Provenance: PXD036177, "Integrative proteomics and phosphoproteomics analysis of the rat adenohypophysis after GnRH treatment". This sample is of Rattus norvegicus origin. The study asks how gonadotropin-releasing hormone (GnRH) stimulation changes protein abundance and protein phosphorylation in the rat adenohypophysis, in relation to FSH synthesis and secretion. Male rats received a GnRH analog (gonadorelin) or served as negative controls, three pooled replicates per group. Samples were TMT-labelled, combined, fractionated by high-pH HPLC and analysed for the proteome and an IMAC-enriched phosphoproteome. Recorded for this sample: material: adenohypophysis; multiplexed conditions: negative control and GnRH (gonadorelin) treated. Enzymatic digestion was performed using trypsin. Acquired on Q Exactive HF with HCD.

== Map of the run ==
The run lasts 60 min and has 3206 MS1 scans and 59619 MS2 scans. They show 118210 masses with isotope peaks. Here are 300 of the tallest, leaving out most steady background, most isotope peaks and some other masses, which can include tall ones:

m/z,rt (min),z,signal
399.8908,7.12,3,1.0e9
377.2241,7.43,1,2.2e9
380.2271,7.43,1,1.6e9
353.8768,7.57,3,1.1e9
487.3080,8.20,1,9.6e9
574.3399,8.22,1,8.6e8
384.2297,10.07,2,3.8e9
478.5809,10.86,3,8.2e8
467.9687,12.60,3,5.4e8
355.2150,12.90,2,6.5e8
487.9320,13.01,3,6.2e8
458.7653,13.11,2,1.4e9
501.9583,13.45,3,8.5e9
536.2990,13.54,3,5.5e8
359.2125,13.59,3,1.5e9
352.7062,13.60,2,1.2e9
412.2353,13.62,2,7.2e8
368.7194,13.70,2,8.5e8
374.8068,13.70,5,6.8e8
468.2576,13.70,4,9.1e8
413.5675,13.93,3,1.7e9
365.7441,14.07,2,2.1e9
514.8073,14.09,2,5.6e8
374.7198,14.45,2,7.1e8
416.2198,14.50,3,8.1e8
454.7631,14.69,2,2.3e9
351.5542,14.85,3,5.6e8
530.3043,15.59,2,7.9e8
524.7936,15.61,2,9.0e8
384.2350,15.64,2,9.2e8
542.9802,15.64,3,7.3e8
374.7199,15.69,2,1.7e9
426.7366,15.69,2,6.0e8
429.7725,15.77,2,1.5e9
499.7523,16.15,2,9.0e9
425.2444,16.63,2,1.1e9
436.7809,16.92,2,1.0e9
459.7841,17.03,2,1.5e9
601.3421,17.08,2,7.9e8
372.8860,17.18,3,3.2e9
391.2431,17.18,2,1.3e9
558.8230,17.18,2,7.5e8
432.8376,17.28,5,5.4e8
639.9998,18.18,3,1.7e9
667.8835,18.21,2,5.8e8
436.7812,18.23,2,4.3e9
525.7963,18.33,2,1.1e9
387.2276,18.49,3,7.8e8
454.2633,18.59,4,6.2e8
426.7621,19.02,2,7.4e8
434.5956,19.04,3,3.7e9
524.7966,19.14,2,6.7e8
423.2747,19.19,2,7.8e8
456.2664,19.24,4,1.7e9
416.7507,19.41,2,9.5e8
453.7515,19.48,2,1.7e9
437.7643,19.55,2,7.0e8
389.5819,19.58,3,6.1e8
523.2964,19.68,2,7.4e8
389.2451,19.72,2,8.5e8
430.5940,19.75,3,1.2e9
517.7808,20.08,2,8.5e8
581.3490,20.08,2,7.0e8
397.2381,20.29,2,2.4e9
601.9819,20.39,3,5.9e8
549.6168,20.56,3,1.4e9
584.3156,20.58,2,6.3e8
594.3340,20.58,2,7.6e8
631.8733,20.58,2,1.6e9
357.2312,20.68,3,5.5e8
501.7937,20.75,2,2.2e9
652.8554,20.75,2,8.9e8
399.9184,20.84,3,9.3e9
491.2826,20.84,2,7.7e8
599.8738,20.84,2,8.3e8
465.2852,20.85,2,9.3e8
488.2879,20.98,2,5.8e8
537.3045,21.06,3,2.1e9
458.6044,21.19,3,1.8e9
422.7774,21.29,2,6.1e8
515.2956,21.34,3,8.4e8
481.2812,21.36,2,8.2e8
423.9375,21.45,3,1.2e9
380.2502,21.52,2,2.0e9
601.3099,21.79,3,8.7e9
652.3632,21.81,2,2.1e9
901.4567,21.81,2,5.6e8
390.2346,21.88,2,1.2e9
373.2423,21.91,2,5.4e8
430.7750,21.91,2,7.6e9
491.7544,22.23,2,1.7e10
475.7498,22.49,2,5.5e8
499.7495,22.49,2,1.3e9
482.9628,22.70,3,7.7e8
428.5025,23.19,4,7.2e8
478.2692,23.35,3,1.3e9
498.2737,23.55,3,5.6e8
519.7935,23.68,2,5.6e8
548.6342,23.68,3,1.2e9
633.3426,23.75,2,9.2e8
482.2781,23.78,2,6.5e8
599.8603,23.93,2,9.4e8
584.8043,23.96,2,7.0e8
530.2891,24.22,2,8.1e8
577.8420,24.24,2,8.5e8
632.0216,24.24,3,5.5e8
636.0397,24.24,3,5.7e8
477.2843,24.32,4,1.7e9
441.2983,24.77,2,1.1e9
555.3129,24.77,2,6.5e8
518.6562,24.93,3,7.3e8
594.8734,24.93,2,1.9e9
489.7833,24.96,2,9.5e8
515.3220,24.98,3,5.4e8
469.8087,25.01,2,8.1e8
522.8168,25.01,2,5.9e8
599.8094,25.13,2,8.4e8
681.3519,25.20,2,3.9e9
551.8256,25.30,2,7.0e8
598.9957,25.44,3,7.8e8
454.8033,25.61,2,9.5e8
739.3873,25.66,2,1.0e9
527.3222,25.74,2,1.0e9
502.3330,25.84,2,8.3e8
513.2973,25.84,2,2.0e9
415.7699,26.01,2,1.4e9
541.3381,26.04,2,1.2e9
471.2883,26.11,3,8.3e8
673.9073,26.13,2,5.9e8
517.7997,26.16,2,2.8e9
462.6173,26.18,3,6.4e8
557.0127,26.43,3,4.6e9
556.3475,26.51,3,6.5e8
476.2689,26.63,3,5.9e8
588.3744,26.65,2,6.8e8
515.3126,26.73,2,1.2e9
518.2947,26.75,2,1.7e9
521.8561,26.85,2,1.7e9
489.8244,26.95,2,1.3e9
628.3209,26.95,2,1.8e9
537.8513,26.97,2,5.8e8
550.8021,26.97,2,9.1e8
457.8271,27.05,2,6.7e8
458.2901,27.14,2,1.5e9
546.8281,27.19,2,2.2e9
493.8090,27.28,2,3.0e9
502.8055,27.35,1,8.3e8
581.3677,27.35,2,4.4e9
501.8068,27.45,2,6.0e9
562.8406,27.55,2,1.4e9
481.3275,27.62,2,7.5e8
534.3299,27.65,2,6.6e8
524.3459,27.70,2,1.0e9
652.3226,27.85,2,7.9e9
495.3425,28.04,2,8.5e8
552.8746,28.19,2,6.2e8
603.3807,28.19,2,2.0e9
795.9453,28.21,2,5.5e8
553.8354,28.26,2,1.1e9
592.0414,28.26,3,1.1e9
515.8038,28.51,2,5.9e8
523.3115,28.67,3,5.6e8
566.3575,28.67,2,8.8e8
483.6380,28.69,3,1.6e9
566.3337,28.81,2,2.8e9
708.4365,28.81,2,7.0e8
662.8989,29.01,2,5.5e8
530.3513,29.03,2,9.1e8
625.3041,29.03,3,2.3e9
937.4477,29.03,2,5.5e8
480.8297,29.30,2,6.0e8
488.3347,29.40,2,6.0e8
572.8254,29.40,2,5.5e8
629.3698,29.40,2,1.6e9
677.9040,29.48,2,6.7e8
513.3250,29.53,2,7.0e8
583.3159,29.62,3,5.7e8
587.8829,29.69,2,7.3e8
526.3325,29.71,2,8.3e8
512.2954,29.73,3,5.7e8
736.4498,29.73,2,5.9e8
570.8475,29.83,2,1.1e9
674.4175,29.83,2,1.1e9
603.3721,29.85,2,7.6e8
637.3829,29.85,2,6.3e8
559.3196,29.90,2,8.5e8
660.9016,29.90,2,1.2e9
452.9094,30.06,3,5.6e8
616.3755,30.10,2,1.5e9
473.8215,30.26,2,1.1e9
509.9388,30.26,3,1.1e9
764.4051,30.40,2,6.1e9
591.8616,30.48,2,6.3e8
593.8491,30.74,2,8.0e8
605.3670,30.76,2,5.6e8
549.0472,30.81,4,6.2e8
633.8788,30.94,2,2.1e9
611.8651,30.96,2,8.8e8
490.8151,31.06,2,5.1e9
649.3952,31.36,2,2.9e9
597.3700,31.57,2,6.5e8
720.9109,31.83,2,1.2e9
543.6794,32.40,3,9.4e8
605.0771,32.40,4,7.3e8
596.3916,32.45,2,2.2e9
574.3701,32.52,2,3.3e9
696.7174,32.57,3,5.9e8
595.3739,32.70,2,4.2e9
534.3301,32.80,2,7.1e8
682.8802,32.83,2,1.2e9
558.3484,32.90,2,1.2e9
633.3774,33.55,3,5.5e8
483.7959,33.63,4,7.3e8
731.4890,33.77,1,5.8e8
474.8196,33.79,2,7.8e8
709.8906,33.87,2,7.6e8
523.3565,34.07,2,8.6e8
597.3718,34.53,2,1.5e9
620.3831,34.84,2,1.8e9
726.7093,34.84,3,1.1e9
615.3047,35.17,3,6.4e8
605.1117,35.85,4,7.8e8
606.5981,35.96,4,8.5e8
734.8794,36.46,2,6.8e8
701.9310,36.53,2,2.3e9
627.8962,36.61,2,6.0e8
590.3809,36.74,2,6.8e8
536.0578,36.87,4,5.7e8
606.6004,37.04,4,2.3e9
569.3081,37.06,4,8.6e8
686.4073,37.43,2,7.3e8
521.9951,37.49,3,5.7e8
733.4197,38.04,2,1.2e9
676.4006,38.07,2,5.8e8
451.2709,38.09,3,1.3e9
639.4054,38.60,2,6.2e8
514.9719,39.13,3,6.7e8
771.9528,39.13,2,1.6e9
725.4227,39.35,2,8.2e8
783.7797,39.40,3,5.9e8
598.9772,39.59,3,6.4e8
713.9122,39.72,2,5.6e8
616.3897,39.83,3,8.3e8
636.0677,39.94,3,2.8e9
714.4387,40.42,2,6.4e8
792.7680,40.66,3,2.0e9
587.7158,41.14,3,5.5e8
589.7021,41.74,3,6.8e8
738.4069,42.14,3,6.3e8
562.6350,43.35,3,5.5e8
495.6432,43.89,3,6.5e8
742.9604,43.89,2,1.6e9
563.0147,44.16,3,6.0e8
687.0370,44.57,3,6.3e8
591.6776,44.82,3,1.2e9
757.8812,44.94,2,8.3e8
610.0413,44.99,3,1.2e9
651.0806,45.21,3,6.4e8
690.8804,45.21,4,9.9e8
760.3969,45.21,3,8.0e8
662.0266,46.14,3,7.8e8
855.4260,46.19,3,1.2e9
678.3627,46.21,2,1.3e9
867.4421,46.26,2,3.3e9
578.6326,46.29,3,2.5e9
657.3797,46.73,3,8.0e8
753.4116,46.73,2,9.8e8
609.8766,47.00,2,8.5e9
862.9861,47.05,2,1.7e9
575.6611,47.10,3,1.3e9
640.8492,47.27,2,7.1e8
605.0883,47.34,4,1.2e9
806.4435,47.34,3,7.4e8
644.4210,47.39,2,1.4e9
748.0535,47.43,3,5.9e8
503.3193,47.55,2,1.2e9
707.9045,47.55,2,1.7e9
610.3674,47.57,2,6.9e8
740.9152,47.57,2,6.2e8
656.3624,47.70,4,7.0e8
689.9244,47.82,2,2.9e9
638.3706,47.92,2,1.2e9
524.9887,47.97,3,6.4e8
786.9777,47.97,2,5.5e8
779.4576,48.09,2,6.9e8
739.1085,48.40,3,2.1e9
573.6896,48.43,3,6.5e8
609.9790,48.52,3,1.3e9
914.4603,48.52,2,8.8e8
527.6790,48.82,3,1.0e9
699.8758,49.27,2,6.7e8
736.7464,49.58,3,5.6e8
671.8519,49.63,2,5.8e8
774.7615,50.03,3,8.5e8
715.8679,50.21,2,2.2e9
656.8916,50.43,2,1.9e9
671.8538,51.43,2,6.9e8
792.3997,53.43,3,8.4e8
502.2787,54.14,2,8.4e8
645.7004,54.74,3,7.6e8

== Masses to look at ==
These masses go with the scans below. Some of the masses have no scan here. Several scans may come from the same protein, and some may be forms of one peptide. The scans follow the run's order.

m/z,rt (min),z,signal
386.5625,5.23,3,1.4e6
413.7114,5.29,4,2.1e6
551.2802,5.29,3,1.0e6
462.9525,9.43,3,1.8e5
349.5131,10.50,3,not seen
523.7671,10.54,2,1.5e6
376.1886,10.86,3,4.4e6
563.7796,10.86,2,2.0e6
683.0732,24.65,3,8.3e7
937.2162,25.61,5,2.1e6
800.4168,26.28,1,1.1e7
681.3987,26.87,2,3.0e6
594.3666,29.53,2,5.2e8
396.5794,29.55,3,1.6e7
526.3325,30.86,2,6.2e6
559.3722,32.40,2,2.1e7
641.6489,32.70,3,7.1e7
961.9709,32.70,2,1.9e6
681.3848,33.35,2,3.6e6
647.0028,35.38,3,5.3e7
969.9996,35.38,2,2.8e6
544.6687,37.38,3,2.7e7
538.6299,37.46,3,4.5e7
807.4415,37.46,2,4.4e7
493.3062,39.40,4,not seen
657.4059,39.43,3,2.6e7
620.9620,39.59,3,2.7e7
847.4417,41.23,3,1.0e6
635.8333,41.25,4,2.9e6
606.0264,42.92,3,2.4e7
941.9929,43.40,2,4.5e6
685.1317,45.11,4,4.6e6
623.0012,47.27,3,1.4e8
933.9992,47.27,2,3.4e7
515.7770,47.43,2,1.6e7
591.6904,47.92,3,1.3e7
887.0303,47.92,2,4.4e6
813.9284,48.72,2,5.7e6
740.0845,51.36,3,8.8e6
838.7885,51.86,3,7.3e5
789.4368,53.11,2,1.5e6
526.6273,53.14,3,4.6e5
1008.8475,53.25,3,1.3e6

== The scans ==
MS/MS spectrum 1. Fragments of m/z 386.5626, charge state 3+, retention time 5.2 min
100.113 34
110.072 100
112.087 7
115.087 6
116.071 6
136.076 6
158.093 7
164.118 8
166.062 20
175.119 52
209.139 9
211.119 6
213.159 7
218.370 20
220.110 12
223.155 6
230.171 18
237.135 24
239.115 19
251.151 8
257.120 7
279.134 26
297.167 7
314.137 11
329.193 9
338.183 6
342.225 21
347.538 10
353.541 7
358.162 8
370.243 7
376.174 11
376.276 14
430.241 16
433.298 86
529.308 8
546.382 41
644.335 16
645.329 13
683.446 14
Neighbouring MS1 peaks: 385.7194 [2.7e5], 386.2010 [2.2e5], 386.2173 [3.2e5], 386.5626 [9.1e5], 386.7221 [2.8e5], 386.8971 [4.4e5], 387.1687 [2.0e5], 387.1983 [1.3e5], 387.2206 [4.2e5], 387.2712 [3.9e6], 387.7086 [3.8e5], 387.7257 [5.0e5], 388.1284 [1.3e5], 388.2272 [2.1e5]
Proposed peptide: VHTHHLGK[+229.1629]
Confidence in the match: 0.99
From: Peptidylglycine alpha-amidating monooxygenase (Pam, P14925)
What each peak is:
110.072  imm. H
433.298  y2
546.382  y3
237.135  b2
342.225  y4^2
239.115  int HT
230.171  whole tag
683.446  y4
376.276  y1
376.174  int HTH
209.139  a2
358.162  int HTH-H2O
251.151  int HL
353.541  y7^3
223.155  int HL-CO
338.183  b3
211.119  int HT-CO

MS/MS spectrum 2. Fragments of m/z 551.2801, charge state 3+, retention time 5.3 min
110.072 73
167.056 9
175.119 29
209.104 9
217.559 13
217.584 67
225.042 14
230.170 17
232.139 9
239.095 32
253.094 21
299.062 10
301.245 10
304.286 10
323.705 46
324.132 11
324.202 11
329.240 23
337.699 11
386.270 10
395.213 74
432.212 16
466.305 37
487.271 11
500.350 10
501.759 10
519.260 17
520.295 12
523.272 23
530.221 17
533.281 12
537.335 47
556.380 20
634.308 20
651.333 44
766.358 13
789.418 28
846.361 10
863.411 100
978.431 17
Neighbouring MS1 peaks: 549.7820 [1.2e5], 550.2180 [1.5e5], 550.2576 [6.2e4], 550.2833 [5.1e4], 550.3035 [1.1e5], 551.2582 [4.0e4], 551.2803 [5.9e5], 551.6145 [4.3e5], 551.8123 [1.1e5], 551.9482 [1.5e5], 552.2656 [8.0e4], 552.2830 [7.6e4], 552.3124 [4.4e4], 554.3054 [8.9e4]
Proposed peptide: [+229.1629]-VHAHDPDQGPHGR
Confidence in the match: 0.99
From: Protocadherin-16 (Dchs1, D4ACX8)
What each peak is:
863.411  y8
395.213  b5^2
110.072  imm. H
537.335  b3
651.333  y6
466.305  b2
175.119  y1
789.418  b5
329.240  b1
523.272  y5
253.094  int HD
634.308  y6-NH3
230.170  whole tag
978.431  y9
432.212  y8^2
766.358  y7
324.132  int AHD
337.699  b4^2
301.245  a1
232.139  y2
209.104  int HA

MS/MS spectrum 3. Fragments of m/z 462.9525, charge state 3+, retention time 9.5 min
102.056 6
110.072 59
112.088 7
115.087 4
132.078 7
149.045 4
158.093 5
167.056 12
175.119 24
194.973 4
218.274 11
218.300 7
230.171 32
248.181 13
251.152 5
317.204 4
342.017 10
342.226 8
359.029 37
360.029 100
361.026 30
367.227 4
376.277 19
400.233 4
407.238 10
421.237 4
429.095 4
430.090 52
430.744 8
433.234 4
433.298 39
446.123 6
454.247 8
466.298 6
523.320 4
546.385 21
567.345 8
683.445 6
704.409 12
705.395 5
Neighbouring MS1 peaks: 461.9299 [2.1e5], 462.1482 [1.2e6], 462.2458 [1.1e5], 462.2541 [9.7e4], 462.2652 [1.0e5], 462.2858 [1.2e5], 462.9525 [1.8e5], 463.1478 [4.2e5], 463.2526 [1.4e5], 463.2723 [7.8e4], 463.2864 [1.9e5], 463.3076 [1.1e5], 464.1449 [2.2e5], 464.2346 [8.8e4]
Relative to scan 1, this peptide measures about 229.17 Da heavier. Shared peaks include scan 1's y1, y2, y3, y4 and y4^2. Shifted by that mass: that scan's b2 to 466.298, b3 to 567.345.
Proposed peptide: [+229.1629]-VHTHHLGK[+229.1629]
Confidence in the match: 0.99
From: Peptidylglycine alpha-amidating monooxygenase (Pam, P14925)
What each peak is:
110.072  imm. H
433.298  y2
230.171  whole tag
546.385  y3
376.277  y1
704.409  b4
342.226  y4^2
567.345  b3
466.298  b2
683.445  y4
421.237  b5^2

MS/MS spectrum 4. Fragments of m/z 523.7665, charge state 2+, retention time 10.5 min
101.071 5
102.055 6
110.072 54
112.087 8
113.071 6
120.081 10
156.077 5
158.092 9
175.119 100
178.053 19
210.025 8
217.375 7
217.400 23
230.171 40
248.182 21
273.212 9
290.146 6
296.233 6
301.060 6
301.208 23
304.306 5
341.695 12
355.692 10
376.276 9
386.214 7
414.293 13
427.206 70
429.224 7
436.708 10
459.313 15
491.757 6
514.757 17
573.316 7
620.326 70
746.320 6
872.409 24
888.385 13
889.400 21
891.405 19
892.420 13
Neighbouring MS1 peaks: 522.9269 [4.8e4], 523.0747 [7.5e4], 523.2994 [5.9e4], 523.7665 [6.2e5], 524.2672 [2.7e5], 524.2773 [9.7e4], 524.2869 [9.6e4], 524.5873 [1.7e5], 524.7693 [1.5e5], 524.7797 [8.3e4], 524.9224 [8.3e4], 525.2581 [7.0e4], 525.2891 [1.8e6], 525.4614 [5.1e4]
Proposed peptide: [+229.1629]-AFGDHDR
Confidence in the match: 0.85
From: Peptidylglycine alpha-amidating monooxygenase (Pam, P14925)
What each peak is:
175.119  y1
620.326  b4
427.206  y3
110.072  imm. H
230.171  whole tag
872.409  b6
301.208  b1
514.757  parent-H2O^2
436.708  b6^2
120.081  imm. F
158.092  y1-NH3
273.212  a1
112.087  imm. R-NH3
290.146  y2
746.320  y6

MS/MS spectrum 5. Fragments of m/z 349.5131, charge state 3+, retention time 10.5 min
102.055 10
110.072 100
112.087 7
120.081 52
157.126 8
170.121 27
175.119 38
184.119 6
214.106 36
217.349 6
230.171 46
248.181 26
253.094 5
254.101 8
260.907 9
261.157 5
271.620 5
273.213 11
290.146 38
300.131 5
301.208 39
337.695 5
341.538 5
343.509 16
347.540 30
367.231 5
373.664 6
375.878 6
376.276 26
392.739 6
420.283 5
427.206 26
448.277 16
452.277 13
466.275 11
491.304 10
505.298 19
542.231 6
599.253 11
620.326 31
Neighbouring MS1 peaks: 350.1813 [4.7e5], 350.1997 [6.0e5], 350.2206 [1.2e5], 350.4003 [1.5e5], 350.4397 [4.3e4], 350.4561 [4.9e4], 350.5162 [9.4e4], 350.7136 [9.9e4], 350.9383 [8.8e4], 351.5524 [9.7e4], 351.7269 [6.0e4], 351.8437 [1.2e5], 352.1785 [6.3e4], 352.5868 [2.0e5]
The same neutral mass as scan 4, in a different charge state and at about the same time. Recurring here: scan 4's b1, b4, y1, y2 and y3.
Proposed peptide: [+229.1629]-AFGDHDR
Confidence in the match: 0.99
From: Peptidylglycine alpha-amidating monooxygenase (Pam, P14925)
What each peak is:
110.072  imm. H
120.081  imm. F
230.171  whole tag
301.208  b1
290.146  y2
175.119  y1
214.106  y3^2
620.326  b4
427.206  y3
505.298  b3
448.277  b2
343.509  parent-H2O^3
273.213  a1
599.253  y5
112.087  imm. R-NH3
542.231  y4
373.664  y6^2
271.620  y4^2
300.131  y5^2
253.094  int DH
420.283  a2

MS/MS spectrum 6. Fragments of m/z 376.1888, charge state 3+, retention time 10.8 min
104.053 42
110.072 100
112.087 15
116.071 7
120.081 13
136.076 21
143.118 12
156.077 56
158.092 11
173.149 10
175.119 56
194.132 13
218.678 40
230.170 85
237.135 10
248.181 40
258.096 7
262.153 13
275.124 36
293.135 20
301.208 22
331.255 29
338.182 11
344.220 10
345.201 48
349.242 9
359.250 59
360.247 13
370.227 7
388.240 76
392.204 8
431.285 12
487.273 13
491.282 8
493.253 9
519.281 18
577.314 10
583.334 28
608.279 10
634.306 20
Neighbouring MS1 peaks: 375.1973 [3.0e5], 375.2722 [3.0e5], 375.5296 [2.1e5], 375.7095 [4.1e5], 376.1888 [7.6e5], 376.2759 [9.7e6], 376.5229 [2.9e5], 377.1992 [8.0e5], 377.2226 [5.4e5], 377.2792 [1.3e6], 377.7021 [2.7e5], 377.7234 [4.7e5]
Proposed peptide: [+229.1629]-ASMDTVHH
Confidence in the match: 0.99
From: Peptidylglycine alpha-amidating monooxygenase (Pam, P14925)
What each peak is:
110.072  imm. H
230.170  whole tag
388.240  b2
156.077  y1
104.053  imm. M
275.124  y2-H2O
301.208  b1
293.135  y2
634.306  b4
519.281  b3
360.247  a2
338.182  int TVH
608.279  y5
493.253  y4
392.204  y3
491.282  a3
370.227  b2-H2O

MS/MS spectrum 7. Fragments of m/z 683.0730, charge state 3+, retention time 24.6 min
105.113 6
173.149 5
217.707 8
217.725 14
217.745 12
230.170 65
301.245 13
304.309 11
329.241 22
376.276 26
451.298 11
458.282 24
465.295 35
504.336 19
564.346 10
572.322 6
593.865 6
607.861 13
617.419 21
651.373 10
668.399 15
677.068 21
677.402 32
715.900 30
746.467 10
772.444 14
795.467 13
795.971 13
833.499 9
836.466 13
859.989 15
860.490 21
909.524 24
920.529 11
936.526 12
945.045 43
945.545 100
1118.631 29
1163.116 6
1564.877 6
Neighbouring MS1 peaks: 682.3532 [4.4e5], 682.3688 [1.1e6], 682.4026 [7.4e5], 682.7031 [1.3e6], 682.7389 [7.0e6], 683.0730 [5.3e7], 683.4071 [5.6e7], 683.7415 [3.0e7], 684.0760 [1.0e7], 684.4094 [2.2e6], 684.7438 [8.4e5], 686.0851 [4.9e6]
Proposed peptide: [+229.1629]-VENK[+229.1629]PTSSELQK[+229.1629]
Confidence in the match: 0.99
From: Peptidylglycine alpha-amidating monooxygenase (Pam, P14925)
What each peak is:
230.170  whole tag
465.295  b4^2
677.402  parent-NH3^3
715.900  b9^2
1118.631  y8
376.276  y1
458.282  b2
329.241  b1
860.490  y11^2 iso1
677.068  parent-H2O^3
617.419  y3
504.336  y2
859.989  y11^2
772.444  b10^2
795.971  y10^2 iso1
301.245  a1
795.467  y10^2
607.861  b7^2
836.466  b11^2
920.529  y6
564.346  b6^2
651.373  b8^2
746.467  y4
833.499  y5
572.322  b3

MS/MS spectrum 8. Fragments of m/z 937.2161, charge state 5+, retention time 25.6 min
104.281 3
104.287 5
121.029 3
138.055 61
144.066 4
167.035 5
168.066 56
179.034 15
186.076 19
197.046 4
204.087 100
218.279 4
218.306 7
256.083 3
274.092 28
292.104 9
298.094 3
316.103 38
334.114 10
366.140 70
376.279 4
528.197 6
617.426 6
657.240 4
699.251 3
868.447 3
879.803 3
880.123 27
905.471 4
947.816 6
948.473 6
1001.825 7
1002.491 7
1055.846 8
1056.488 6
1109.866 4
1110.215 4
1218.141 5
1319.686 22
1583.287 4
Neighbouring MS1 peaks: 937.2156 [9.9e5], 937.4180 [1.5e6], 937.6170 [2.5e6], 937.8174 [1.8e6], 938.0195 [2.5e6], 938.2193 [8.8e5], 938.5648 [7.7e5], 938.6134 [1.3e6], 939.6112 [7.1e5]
Proposed peptide: none found

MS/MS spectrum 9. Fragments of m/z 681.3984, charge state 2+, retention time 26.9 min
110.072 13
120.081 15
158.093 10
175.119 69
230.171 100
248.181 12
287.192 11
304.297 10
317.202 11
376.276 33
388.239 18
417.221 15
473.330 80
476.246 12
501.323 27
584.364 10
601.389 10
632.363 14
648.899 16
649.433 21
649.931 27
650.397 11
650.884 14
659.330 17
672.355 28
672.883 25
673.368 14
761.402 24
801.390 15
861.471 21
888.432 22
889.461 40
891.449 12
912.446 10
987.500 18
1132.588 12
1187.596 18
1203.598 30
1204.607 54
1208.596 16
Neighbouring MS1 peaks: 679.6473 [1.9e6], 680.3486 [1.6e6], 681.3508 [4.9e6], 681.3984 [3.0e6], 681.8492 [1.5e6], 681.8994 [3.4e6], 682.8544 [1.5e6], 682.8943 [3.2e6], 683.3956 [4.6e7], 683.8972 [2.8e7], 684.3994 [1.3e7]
Proposed peptide: [+229.1629]-SALMQ[+0.9840]QPK[+229.1629]
Confidence in the match: 0.99
From: Peptidylglycine alpha-amidating monooxygenase (Pam, P14925)
What each peak is:
230.171  whole tag
473.330  y2
889.461  b6
376.276  y1
501.323  b3
672.883  parent-NH3^2
761.402  b5
861.471  y5
388.239  b2
632.363  b4
317.202  b1
584.364  y3-NH3
601.389  y3

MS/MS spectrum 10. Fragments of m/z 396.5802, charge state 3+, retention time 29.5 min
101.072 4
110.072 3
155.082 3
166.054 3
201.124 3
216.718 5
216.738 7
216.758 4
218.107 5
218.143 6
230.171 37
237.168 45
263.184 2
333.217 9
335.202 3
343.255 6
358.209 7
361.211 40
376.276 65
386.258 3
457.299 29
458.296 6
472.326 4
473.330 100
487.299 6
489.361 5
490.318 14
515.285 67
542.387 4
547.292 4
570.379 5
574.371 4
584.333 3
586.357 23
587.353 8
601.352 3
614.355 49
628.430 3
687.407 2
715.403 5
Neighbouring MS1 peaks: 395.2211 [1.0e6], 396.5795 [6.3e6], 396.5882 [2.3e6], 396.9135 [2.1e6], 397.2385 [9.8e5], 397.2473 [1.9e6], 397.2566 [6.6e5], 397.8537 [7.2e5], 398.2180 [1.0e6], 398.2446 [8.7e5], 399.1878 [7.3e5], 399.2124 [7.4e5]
Proposed peptide: [+229.1629]-MPGVTPK[+229.1629]
Confidence in the match: 0.98
From: Peptidylglycine alpha-amidating monooxygenase (Pam, P14925)
What each peak is:
473.330  y2
515.285  b3
376.276  y1
614.355  b4
237.168  y2^2
361.211  b1
230.171  whole tag
586.357  a4
333.217  a1
715.403  b5
201.124  int VT
155.082  int PG
687.407  a5

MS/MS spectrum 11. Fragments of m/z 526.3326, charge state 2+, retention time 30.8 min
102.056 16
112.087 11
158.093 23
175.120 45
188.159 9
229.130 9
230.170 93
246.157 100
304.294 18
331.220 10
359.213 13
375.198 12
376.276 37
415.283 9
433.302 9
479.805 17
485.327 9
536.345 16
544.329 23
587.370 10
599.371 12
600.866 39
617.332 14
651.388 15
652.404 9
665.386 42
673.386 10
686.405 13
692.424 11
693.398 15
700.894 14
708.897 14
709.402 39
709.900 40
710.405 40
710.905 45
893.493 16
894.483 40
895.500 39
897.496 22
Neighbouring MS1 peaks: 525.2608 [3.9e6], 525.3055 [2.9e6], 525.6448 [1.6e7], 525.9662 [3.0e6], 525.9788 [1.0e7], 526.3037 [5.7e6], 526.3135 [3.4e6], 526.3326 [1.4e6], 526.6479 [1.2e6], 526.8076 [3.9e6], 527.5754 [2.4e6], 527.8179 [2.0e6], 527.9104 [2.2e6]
Proposed peptide: unassigned

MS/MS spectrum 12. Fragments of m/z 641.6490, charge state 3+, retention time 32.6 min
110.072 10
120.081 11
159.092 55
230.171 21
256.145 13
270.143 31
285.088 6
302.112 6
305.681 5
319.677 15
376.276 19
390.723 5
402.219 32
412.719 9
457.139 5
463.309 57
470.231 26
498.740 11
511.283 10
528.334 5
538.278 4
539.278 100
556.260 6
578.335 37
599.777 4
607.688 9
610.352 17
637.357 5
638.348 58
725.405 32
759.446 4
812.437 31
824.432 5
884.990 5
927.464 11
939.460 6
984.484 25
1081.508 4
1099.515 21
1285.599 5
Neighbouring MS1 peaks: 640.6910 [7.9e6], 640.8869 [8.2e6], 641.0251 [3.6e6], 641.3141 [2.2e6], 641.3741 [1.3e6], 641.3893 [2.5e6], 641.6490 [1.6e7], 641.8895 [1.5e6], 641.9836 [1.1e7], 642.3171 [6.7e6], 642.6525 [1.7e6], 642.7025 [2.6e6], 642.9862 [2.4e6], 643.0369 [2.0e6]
Proposed peptide: [+229.1629]-GDHVWDGN[+0.9840]SFDSK[+229.1629]
Confidence in the match: 0.99
From: Peptidylglycine alpha-amidating monooxygenase (Pam, P14925)
What each peak is:
539.278  b3
638.348  b4
463.309  y2
159.092  imm. W
578.335  y3
402.219  b2
725.405  y4
270.143  b3^2
812.437  y5
470.231  b6^2
984.484  y7
230.171  whole tag
1099.515  y8
376.276  y1
610.352  a4
319.677  b4^2
498.740  b7^2
120.081  imm. F
927.464  y6
110.072  imm. H
511.283  a3
412.719  b5^2
302.112  int WD
939.460  b6
556.260  b8^2
1285.599  y9
824.432  b5
599.777  b9^2
1081.508  y8-H2O

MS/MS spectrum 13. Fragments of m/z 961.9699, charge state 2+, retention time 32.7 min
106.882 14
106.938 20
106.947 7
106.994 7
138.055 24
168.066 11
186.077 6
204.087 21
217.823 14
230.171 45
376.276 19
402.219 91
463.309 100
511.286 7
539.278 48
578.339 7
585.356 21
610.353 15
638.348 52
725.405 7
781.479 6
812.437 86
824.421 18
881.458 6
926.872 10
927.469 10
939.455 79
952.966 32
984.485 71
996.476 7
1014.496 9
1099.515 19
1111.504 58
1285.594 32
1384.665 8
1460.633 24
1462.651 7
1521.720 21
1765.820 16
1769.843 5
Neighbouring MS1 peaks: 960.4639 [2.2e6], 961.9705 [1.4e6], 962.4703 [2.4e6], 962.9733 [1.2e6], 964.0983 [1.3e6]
Same neutral mass as scan 12, at another charge and at about the same time. The peaks in common include that scan's y2, y3, y4, y5, y6, y7, y8 and y9.
Proposed peptide: [+229.1629]-GDHVWDGN[+0.9840]SFDSK[+229.1629]
Confidence in the match: 0.99
From: Peptidylglycine alpha-amidating monooxygenase (Pam, P14925)
What each peak is:
463.309  y2
402.219  b2
812.437  y5
939.455  b6
984.485  y7
1111.504  b8
638.348  b4
539.278  b3
230.171  whole tag
1285.594  y9
952.966  parent-H2O^2
1460.633  b11
1521.720  y11
376.276  y1
1099.515  y8
824.421  b5
610.353  a4
927.469  y6
1384.665  y10
725.405  y4
578.339  y3
996.476  b7
511.286  a3

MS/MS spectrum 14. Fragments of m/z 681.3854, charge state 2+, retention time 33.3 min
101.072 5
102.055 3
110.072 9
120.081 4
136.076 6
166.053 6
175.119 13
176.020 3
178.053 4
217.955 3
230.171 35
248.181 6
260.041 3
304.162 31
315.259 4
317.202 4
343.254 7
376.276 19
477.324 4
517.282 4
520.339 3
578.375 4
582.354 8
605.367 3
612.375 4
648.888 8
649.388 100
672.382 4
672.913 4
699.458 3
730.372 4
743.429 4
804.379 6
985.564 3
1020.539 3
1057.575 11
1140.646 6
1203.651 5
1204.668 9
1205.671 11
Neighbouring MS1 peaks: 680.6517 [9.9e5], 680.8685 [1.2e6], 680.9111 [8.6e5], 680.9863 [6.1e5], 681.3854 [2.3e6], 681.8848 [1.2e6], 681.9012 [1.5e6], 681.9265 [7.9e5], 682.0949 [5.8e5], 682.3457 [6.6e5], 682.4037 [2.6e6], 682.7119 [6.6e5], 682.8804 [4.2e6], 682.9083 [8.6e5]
Proposed peptide: [+229.1629]-M[+15.9949]MYLTTK[+229.1629]
Confidence in the match: 0.85
From: MAGUK p55 subfamily member 2 (Mpp2, D3ZAA9)
What each peak is:
649.388  parent-CH4SO^2
230.171  whole tag
376.276  y1
136.076  imm. Y
672.382  parent-H2O^2
477.324  y2
578.375  y3
985.564  y6

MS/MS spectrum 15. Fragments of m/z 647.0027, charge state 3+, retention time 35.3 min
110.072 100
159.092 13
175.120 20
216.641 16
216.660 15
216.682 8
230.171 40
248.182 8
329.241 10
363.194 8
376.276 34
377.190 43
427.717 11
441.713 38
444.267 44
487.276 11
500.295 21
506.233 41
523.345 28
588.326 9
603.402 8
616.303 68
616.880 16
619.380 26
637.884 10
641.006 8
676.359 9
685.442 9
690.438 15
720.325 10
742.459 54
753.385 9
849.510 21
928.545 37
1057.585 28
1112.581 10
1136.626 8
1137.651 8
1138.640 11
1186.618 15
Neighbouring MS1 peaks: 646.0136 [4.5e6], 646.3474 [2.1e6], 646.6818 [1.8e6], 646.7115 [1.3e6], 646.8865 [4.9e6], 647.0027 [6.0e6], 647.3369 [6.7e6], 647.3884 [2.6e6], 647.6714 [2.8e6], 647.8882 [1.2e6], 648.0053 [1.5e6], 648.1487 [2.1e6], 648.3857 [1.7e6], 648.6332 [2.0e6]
Proposed peptide: [+229.1629]-EGAEHEEWGNAILVR
Confidence in the match: 0.99
From: Peptidylglycine alpha-amidating monooxygenase (Pam, P14925)
What each peak is:
110.072  imm. H
616.303  b4
742.459  y7
377.190  b5^2
506.233  b7^2
230.171  whole tag
441.713  b6^2
928.545  y8
1057.585  y9
175.120  y1
1186.618  y10
159.092  imm. W
487.276  b3
720.325  b11^2
753.385  b5
685.442  y6
641.006  parent-H2O^3

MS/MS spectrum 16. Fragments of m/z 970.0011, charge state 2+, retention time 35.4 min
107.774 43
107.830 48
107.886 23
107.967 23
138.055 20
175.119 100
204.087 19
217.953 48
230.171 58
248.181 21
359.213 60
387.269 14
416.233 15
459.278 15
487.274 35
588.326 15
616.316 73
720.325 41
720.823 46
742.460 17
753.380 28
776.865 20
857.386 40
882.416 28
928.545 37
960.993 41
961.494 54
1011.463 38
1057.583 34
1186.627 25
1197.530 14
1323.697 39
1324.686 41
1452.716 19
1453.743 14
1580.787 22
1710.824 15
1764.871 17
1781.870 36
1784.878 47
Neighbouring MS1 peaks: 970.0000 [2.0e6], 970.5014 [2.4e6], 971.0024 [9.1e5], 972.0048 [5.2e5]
Same neutral mass as scan 15, at another charge and at about the same time. The peaks in common include that scan's b4, b5, b11^2, y1, y7, y8, y9 and y10.
Proposed peptide: [+229.1629]-EGAEHEEWGNAILVR
Confidence in the match: 0.99
From: Peptidylglycine alpha-amidating monooxygenase (Pam, P14925)
What each peak is:
175.119  y1
616.316  b4
359.213  b1
230.171  whole tag
961.494  parent-NH3^2
720.823  b11^2 iso1
720.325  b11^2
960.993  parent-H2O^2
1323.697  y11
1011.463  b7
928.545  y8
487.274  b3
1057.583  y9
882.416  b6
753.380  b5
1186.627  y10
1580.787  y14
776.865  b12^2
1452.716  y12
742.460  y7
1764.871  b14
459.278  a3
416.233  b2
1197.530  b8
387.269  y3

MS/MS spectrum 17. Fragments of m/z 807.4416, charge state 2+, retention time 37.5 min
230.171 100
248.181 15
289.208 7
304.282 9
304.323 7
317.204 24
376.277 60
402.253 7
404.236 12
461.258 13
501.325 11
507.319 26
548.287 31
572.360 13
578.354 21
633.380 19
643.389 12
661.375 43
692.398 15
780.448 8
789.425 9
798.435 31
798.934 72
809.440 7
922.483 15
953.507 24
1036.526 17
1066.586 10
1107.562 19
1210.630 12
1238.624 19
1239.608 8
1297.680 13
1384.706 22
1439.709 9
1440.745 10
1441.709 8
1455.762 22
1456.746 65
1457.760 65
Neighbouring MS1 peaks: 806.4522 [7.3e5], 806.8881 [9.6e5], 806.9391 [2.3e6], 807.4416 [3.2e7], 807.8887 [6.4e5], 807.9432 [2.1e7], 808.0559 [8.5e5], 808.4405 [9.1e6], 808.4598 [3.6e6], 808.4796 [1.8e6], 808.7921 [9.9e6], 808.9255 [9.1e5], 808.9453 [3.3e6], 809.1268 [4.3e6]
Proposed peptide: [+229.1629]-SSGSLFNNAMK[+229.1629]
Confidence in the match: 0.99
From: Murinoglobulin-1 (Mug1, Q03626) (or a close relative)
What each peak is:
230.171  whole tag
798.934  parent-NH3^2
376.277  y1
661.375  b5
798.435  parent-H2O^2
548.287  b4
507.319  y2
317.204  b1
953.507  y6
578.354  y3
1238.624  b10
1107.562  b9
633.380  a5
1036.526  b8
922.483  b7
692.398  y4
461.258  b3
1297.680  y10
1210.630  y9
404.236  b2
1066.586  y7
789.425  y5-NH3
289.208  a1

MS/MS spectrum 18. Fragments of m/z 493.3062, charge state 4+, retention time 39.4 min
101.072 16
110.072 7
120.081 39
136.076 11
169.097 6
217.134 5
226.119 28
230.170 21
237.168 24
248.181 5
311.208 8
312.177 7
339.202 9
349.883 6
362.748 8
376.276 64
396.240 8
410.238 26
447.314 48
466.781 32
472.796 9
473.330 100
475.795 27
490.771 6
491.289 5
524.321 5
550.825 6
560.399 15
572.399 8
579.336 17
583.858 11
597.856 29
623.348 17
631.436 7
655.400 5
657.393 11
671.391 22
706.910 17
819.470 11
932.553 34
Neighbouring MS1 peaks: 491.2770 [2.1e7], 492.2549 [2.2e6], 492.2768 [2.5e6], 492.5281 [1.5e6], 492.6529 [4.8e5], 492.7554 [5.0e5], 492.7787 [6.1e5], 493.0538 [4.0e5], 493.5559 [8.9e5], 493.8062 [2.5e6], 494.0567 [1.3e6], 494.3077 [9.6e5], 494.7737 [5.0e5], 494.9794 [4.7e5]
Proposed peptide: [+229.1629]-HQQPVLPAGLQVPK[+229.1629]
Confidence in the match: 0.99
From: Exosome complex component 10 (Exosc10, D4A1X2)
What each peak is:
473.330  y2
376.276  y1
932.553  b6
466.781  b6^2
226.119  int QP
410.238  b5^2
237.168  y2^2
230.170  whole tag
579.336  b9^2
623.348  b3
101.072  imm. Q
819.470  b5
339.202  int LPAG
572.399  y3
312.177  b3^2
110.072  imm. H
169.097  int PA
550.825  b8^2

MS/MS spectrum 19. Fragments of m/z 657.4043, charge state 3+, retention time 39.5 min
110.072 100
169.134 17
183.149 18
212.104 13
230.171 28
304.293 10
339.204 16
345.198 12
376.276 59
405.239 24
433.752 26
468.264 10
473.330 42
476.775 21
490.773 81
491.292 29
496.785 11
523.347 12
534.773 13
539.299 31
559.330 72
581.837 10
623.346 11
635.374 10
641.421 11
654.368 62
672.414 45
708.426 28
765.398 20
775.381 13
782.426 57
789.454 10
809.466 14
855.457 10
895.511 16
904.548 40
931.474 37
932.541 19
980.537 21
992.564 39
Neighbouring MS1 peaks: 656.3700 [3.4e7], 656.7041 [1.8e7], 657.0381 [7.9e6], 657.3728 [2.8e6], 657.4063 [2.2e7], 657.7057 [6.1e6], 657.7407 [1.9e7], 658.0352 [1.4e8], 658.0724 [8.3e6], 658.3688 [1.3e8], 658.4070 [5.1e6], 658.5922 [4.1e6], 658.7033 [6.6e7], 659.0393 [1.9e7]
Same neutral mass as scan 18, in a different charge state and at about the same time. The peaks in common include that scan's b3, b6, y1 and y2.
Proposed peptide: [+229.1629]-HQQPVLPAGLQVPK[+229.1629]
Confidence in the match: 0.90
From: Exosome complex component 10 (Exosc10, D4A1X2)
What each peak is:
110.072  imm. H
376.276  y1
473.330  y2
230.171  whole tag
932.541  b6
339.204  int LPAG
623.346  b3
789.454  b13-NH3^2
Probable co-eluting peptide: [+229.1629]-LTDIHGNPLQYDK[+229.1629] (3+), giving b3 559.330, y3 654.368, b4 672.414, y4 782.426, y5 895.511, b7 980.537, y6 992.564

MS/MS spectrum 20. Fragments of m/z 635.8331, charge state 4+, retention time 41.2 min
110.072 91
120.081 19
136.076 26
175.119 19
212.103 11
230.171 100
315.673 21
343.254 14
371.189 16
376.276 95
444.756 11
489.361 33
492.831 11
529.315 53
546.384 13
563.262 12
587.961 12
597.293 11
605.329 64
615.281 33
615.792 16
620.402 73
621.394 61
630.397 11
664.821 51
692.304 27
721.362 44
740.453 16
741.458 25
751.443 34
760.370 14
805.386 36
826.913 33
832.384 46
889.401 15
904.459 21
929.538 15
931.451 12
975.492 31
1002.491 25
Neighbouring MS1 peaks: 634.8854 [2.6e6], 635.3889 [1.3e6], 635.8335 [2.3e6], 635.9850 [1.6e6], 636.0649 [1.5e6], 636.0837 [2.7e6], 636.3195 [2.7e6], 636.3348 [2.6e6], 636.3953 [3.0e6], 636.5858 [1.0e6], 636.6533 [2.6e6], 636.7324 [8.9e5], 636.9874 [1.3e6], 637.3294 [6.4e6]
Proposed peptide: [+229.1629]-REDESYGYVLPNHMMLK[+229.1629]
Confidence in the match: 0.99
From: Exosome complex component 10 (Exosc10, D4A1X2)
What each peak is:
230.171  whole tag
376.276  y1
110.072  imm. H
620.402  y3
664.821  b9^2
721.362  b10^2
751.443  y4
826.913  b12^2
489.361  y2
615.281  b8^2
136.076  imm. Y
315.673  b3^2
371.189  b4-H2O^2
597.293  b13^3
212.103  int PN
444.756  y5^2

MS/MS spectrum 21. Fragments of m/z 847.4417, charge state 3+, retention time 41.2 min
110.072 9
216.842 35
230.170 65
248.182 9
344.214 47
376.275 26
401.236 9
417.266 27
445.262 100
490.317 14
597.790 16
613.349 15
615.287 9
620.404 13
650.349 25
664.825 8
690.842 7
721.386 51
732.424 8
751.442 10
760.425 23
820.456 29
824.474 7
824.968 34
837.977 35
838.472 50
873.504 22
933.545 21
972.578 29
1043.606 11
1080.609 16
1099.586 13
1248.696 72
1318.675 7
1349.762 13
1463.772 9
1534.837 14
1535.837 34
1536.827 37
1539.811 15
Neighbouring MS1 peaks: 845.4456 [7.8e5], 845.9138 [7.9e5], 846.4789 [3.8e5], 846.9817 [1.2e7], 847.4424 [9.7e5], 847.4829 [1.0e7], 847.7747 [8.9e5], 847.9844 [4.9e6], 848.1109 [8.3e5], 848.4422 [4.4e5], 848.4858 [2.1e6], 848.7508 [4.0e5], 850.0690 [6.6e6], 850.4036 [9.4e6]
Same neutral mass as scan 20, in a different charge state and at about the same time. The peaks in common include that scan's b8^2, b9^2, y1, y3 and y4.
Proposed peptide: [+229.1629]-REDESYGYVLPNHMMLK[+229.1629]
Confidence in the match: 0.90
From: Exosome complex component 10 (Exosc10, D4A1X2)
What each peak is:
230.170  whole tag
376.275  y1
1099.586  y7
620.404  y3
751.442  y4
615.287  b8^2
110.072  imm. H
664.825  b9^2

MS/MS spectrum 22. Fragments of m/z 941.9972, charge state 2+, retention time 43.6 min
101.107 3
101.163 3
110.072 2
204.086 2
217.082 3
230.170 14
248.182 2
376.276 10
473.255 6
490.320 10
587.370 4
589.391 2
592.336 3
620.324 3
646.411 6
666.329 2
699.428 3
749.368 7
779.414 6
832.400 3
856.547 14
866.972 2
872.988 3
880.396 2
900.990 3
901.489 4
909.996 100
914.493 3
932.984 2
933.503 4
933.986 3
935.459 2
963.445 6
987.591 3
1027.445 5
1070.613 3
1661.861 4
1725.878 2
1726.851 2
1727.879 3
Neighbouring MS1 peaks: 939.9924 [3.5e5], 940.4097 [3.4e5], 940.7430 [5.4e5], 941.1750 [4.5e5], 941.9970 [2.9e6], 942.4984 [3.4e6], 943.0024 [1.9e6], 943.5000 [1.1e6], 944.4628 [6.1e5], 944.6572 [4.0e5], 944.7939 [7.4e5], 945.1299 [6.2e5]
Proposed peptide: [+229.1629]-GGEFEM[+15.9949]MPLGVNK[+229.1629]
Confidence in the match: 0.80
Other candidates: [+229.1629]-GGEFEMM[+15.9949]PLGVNK[+229.1629] [0.20]
From: Murinoglobulin-1 (Mug1, Q03626)
What each peak is, assuming the first:
909.996  parent-CH4SO^2
856.547  y6
230.170  whole tag
376.276  y1
490.320  y2
749.368  b5
646.411  y4
473.255  b3
963.445  b7-CH4SO
1027.445  b7
620.324  b4
832.400  b6-CH4SO
987.591  y7
932.984  parent-H2O^2
589.391  y3

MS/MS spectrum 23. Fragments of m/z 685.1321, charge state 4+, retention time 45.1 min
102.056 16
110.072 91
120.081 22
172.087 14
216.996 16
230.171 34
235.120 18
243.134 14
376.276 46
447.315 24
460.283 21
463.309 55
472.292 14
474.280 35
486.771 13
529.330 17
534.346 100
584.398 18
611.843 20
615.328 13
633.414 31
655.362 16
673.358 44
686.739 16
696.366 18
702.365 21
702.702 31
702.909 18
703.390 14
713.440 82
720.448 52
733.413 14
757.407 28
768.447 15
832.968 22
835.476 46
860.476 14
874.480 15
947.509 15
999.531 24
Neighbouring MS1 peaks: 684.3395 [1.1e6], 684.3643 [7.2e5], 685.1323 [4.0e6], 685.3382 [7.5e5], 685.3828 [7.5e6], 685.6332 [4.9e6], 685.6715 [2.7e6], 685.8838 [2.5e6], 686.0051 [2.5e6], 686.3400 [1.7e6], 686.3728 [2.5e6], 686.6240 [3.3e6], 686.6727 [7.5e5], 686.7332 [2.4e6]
Proposed peptide: [+229.1629]-ILQEPHFQSLLETHDSVASK[+229.1629]
Confidence in the match: 0.99
From: MAGUK p55 subfamily member 2 (Mpp2, D3ZAA9)
What each peak is:
534.346  y3
110.072  imm. H
713.440  b4
463.309  y2
720.448  y5
835.476  y6
376.276  y1
673.358  b15^3
474.280  b6^2
230.171  whole tag
702.702  b16^3 iso1
633.414  y4
120.081  imm. F
832.968  b12^2
702.365  b16^3
611.843  b8^2
235.120  int PH
584.398  b3
655.362  b9^2
102.056  imm. E
874.480  b13-H2O^2
768.447  b11^2
703.390  b10-NH3^2
243.134  int LE
486.771  y7^2

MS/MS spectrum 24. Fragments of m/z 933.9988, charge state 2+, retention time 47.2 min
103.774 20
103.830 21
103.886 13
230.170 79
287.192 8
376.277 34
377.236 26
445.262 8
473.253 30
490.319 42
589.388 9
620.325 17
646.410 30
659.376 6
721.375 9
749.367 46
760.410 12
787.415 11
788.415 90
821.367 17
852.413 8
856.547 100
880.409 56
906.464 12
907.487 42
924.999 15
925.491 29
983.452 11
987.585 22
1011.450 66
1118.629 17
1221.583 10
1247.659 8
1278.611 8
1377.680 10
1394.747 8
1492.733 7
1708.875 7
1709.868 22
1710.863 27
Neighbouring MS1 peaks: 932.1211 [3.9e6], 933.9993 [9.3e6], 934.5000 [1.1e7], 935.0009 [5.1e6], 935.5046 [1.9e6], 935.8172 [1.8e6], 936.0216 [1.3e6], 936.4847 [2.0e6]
Proposed peptide: [+229.1629]-GGEFEMMPLGVNK[+229.1629]
Confidence in the match: 0.99
From: Murinoglobulin-1 (Mug1, Q03626)
What each peak is:
856.547  y6
230.170  whole tag
1011.450  b7
880.409  b6
749.367  b5
490.319  y2
376.277  y1
473.253  b3
646.410  y4
925.491  parent-NH3^2
987.585  y7
620.325  b4
1118.629  y8
924.999  parent-H2O^2
983.452  a7
1221.583  b9
1377.680  b11
589.388  y3
721.375  a5
445.262  a3
1278.611  b10
287.192  b1
1394.747  y10
852.413  a6

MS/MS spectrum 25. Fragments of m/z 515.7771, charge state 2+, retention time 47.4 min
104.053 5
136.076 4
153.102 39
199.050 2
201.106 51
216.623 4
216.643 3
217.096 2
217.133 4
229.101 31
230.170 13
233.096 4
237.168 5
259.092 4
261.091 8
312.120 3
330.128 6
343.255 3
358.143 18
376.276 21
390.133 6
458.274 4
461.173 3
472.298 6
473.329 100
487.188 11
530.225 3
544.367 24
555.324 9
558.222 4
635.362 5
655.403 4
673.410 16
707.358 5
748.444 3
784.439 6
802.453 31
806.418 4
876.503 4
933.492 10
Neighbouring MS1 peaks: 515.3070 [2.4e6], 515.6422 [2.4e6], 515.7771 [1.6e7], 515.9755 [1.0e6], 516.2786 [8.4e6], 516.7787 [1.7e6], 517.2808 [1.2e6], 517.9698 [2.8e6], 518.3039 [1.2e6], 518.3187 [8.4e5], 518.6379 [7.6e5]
Proposed peptide: unassigned

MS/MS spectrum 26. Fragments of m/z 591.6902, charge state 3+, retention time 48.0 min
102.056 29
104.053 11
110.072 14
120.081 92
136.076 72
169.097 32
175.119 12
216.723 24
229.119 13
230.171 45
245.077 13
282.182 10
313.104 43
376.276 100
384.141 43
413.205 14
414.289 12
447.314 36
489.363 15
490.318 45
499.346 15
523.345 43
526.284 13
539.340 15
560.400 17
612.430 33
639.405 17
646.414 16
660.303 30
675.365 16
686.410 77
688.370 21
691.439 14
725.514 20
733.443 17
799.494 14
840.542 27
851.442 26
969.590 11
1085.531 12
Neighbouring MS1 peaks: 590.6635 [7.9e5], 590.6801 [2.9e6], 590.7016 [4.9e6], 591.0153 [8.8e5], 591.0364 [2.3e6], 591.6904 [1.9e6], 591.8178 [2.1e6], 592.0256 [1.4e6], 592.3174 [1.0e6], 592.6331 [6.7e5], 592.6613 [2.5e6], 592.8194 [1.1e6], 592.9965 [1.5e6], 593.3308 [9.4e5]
Proposed peptide: [+229.1629]-VGILLDEASGVNK[+229.1629]
Confidence in the match: 0.99
From: Exosome complex component 10 (Exosc10, D4A1X2)
What each peak is:
376.276  y1
490.318  y2
230.171  whole tag
612.430  b4
102.056  imm. E
840.542  b6
725.514  b5
733.443  y5
646.414  y4
499.346  b3
969.590  b7
Probable co-eluting peptide: [+229.1629]-SEIEYYAMLAK[+229.1629] (3+), giving y2 447.314, y3 560.400, b4 688.370, y4 691.439, b5 851.442, b7 1085.531

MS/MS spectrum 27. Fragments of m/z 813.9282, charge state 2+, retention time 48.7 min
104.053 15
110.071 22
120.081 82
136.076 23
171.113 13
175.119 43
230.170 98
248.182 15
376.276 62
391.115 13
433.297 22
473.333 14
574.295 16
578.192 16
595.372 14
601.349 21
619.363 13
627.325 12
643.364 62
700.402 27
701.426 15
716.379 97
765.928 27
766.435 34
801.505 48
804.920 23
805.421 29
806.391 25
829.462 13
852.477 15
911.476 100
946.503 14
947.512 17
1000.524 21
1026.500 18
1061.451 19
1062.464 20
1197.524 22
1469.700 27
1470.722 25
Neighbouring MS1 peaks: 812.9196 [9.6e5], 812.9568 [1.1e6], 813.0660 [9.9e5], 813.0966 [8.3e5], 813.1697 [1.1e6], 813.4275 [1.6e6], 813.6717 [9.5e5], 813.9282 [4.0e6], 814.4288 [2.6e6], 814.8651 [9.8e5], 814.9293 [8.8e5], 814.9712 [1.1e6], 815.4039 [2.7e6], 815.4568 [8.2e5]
Proposed peptide: [+229.1629]-GSGGLN[+0.9840]LGNFFASR
Confidence in the match: 0.70
From: Peptidylglycine alpha-amidating monooxygenase (Pam, P14925), if the peptide is right
What each peak is:
911.476  y8
230.170  whole tag
716.379  b6
120.081  imm. F
175.119  y1
805.421  parent-H2O^2 iso1
804.920  parent-H2O^2
601.349  b5
1000.524  b9
1026.500  y9
829.462  b7
627.325  y5

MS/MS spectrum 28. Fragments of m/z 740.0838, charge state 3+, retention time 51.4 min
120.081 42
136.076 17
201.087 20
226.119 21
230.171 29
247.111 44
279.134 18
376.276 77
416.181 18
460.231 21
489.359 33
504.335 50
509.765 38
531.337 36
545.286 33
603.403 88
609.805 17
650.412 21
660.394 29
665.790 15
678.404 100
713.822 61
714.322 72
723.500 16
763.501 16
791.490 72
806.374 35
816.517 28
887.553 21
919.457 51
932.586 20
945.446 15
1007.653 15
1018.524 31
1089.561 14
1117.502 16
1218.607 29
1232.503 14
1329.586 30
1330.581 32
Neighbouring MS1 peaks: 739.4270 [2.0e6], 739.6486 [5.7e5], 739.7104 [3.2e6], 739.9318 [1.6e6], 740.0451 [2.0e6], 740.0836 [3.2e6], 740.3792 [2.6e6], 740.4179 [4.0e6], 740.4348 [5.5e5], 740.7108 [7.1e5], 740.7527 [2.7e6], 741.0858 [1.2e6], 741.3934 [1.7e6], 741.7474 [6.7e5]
Proposed peptide: [+229.1629]-TESGSDLVAEIANVVQK[+229.1629]
Confidence in the match: 0.99
From: Peptidylglycine alpha-amidating monooxygenase (Pam, P14925)
What each peak is:
603.403  y3
376.276  y1
919.457  b7
504.335  y2
806.374  b6
1018.524  b8
230.171  whole tag
1218.607  b10
816.517  y5
887.553  y6
1089.561  b9
Probable co-eluting peptide: [+229.1629]-TISFIPPDGDFELMSYR (3+), giving b3 531.337, b4 678.404, b5 791.490, y7 945.446, y9 1117.502, y11 1329.586

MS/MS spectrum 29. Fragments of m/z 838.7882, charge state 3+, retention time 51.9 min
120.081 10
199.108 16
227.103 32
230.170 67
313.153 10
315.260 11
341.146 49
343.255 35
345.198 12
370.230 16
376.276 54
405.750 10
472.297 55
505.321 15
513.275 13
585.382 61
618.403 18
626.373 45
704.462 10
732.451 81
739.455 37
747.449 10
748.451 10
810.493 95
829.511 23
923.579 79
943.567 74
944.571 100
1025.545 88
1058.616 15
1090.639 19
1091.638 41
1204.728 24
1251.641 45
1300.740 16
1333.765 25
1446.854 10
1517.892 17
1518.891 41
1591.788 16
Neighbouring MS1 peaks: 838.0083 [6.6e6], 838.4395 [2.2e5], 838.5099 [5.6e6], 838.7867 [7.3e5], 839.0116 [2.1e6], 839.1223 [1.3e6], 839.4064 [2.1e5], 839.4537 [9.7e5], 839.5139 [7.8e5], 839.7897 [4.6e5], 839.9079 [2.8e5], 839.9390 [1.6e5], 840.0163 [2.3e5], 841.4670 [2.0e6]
Proposed peptide: [+229.1629]-DPLALALPENPEPGATLYTFR
Confidence in the match: 0.90
From: Protocadherin-16 (Dchs1, D4ACX8)
What each peak is:
810.493  b6
1025.545  y9
923.579  b7
230.170  whole tag
341.146  int PEN
1251.641  y11
626.373  b4
739.455  b5
1591.788  y14
513.275  y9^2
345.198  b1
120.081  imm. F
Probable co-eluting peptide: [+229.1629]-LELFPVELEK[+229.1629] (2+), giving y1 376.276, b2 472.297, y2 505.321, b3 585.382, y3 618.403, b4 732.451, y4 747.449, y6 943.567, y7 1090.639

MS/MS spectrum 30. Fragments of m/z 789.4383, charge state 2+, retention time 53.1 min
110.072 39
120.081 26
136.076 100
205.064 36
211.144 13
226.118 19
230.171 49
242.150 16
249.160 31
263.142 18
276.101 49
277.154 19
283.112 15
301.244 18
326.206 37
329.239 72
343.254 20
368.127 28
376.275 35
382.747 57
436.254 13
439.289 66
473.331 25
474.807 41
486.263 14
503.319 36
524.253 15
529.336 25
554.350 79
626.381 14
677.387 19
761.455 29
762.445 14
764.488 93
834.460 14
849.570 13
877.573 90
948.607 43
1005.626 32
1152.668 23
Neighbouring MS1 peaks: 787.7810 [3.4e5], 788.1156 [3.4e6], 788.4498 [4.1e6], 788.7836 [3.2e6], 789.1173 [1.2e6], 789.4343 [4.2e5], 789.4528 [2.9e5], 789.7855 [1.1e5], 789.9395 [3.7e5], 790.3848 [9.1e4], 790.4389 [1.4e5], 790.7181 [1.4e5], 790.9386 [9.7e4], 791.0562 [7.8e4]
Proposed peptide: [+229.1629]-VPQPLIAGM[+15.9949]YLM
Confidence in the match: 0.99
From: Peptidylglycine alpha-amidating monooxygenase (Pam, P14925)
What each peak is:
136.076  imm. Y
764.488  b5
877.573  b6
554.350  b3
329.239  b1
230.171  whole tag
276.101  int AGM[+15.9949]
948.607  b7
205.064  int GM[+15.9949]
1005.626  b8
249.160  int YL-CO
368.127  int GM[+15.9949]Y
1152.668  b9
226.118  int PQ
277.154  int YL
301.244  a1
263.142  y2
242.150  int IAG
211.144  int PL
436.254  int PQPL

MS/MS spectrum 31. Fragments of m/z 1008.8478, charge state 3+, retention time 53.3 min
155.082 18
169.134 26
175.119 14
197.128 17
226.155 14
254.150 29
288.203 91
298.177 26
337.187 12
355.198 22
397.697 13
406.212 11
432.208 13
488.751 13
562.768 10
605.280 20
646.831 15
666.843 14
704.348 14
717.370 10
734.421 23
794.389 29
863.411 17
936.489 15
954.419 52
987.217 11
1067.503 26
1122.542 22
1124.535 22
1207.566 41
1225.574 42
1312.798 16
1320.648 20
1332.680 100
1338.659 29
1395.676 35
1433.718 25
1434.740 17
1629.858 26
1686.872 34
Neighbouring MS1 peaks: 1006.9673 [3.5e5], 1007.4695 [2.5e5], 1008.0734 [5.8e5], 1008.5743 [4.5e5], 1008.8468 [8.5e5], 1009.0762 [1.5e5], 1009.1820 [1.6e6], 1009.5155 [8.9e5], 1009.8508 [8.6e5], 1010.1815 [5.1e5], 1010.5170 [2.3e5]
Proposed peptide: [+229.1629]-SFSNEC[+57.0215]LGTIGPVTPLDASDFALDIR
Confidence in the match: 0.99
From: Peptidylglycine alpha-amidating monooxygenase (Pam, P14925)
What each peak is:
1332.680  y12
288.203  y2
954.419  b6
1225.574  b9
1207.566  b9-H2O
1395.676  b11
1686.872  y16
1338.659  b10
794.389  b5
254.150  int GPV
1067.503  b7
298.177  int PVT
169.134  int PV-CO
1629.858  y15
1433.718  y13
734.421  y6
355.198  int GPVT
1122.542  y10
1124.535  b8
1320.648  b10-H2O
155.082  int GP
197.128  int PV
936.489  y8
175.119  y1
666.843  y12^2
717.370  y13^2

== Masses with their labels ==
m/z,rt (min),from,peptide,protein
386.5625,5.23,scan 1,VHTHHLGK[+229.1629],Pam
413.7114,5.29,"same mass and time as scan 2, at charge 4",[+229.1629]-VHAHDPDQGPHGR,Dchs1
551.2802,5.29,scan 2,[+229.1629]-VHAHDPDQGPHGR,Dchs1
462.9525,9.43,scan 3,[+229.1629]-VHTHHLGK[+229.1629],Pam
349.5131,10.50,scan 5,[+229.1629]-AFGDHDR,Pam
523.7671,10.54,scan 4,[+229.1629]-AFGDHDR,Pam
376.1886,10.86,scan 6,[+229.1629]-ASMDTVHH,Pam
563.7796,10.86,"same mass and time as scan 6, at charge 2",[+229.1629]-ASMDTVHH,Pam
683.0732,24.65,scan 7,[+229.1629]-VENK[+229.1629]PTSSELQK[+229.1629],Pam
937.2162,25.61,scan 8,not assigned,-
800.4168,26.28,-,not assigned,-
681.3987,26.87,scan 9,[+229.1629]-SALMQ[+0.9840]QPK[+229.1629],Pam
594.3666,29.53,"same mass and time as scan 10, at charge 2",[+229.1629]-MPGVTPK[+229.1629],Pam
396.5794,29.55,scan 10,[+229.1629]-MPGVTPK[+229.1629],Pam
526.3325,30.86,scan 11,not assigned,-
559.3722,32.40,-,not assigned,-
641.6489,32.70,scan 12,[+229.1629]-GDHVWDGN[+0.9840]SFDSK[+229.1629],Pam
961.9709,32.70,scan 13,[+229.1629]-GDHVWDGN[+0.9840]SFDSK[+229.1629],Pam
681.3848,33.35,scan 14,[+229.1629]-M[+15.9949]MYLTTK[+229.1629],Mpp2
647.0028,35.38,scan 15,[+229.1629]-EGAEHEEWGNAILVR,Pam
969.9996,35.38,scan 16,[+229.1629]-EGAEHEEWGNAILVR,Pam
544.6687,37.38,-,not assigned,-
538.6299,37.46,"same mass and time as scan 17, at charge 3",[+229.1629]-SSGSLFNNAMK[+229.1629],Mug1 (or a close relative)
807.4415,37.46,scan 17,[+229.1629]-SSGSLFNNAMK[+229.1629],Mug1 (or a close relative)
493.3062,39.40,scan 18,[+229.1629]-HQQPVLPAGLQVPK[+229.1629],Exosc10
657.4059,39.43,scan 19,[+229.1629]-HQQPVLPAGLQVPK[+229.1629],Exosc10
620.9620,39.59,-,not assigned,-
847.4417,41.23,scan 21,[+229.1629]-REDESYGYVLPNHMMLK[+229.1629],Exosc10
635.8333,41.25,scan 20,[+229.1629]-REDESYGYVLPNHMMLK[+229.1629],Exosc10
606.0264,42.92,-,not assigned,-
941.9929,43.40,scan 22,[+229.1629]-GGEFEM[+15.9949]MPLGVNK[+229.1629] (site uncertain),Mug1
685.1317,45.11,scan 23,[+229.1629]-ILQEPHFQSLLETHDSVASK[+229.1629],Mpp2
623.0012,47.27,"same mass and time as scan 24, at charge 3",[+229.1629]-GGEFEMMPLGVNK[+229.1629],Mug1
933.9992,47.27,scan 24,[+229.1629]-GGEFEMMPLGVNK[+229.1629],Mug1
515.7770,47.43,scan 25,not assigned,-
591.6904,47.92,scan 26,[+229.1629]-VGILLDEASGVNK[+229.1629],Exosc10
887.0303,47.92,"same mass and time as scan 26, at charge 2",[+229.1629]-VGILLDEASGVNK[+229.1629],Exosc10
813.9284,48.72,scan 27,[+229.1629]-GSGGLN[+0.9840]LGNFFASR (uncertain),"Pam, if the peptide is right"
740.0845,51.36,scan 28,[+229.1629]-TESGSDLVAEIANVVQK[+229.1629],Pam
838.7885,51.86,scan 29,[+229.1629]-DPLALALPENPEPGATLYTFR,Dchs1
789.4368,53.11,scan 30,[+229.1629]-VPQPLIAGM[+15.9949]YLM,Pam
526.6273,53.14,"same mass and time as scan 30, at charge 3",[+229.1629]-VPQPLIAGM[+15.9949]YLM,Pam
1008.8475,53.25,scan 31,[+229.1629]-SFSNEC[+57.0215]LGTIGPVTPLDASDFALDIR,Pam

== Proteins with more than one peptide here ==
- Scans 1, 3, 4, 5, 6, 7, 9, 10, 12, 13, 15, 16, 28, 30 and 31: 11 peptides of Peptidylglycine alpha-amidating monooxygenase (Pam, P14925). These scans cover residues 42-74, 101-108, 196-207, 241-248, 376-383, 420-436, 446-460, 534-546, 841-852 and 897-903 of its 976 residues. Scan 27 may belong here too.
- Scans 2 and 29: 2 peptides of Protocadherin-16 (Dchs1, D4ACX8). These scans cover residues 701-713 and 1432-1452 of its 3291 residues.
- Scans 14 and 23: 2 peptides of MAGUK p55 subfamily member 2 (Mpp2, D3ZAA9). These scans cover residues 94-113 and 321-327 of its 552 residues.
- Scans 17, 22 and 24: 2 peptides of Murinoglobulin-1 (Mug1, Q03626). These scans cover residues 710-722 and 1095-1105 of its 1487 residues. 1 of the peptides could also come from a close relative.
- Scans 18, 19, 20, 21 and 26: 3 peptides of Exosome complex component 10 (Exosc10, D4A1X2). These scans cover residues 124-150 and 523-539 of its 885 residues.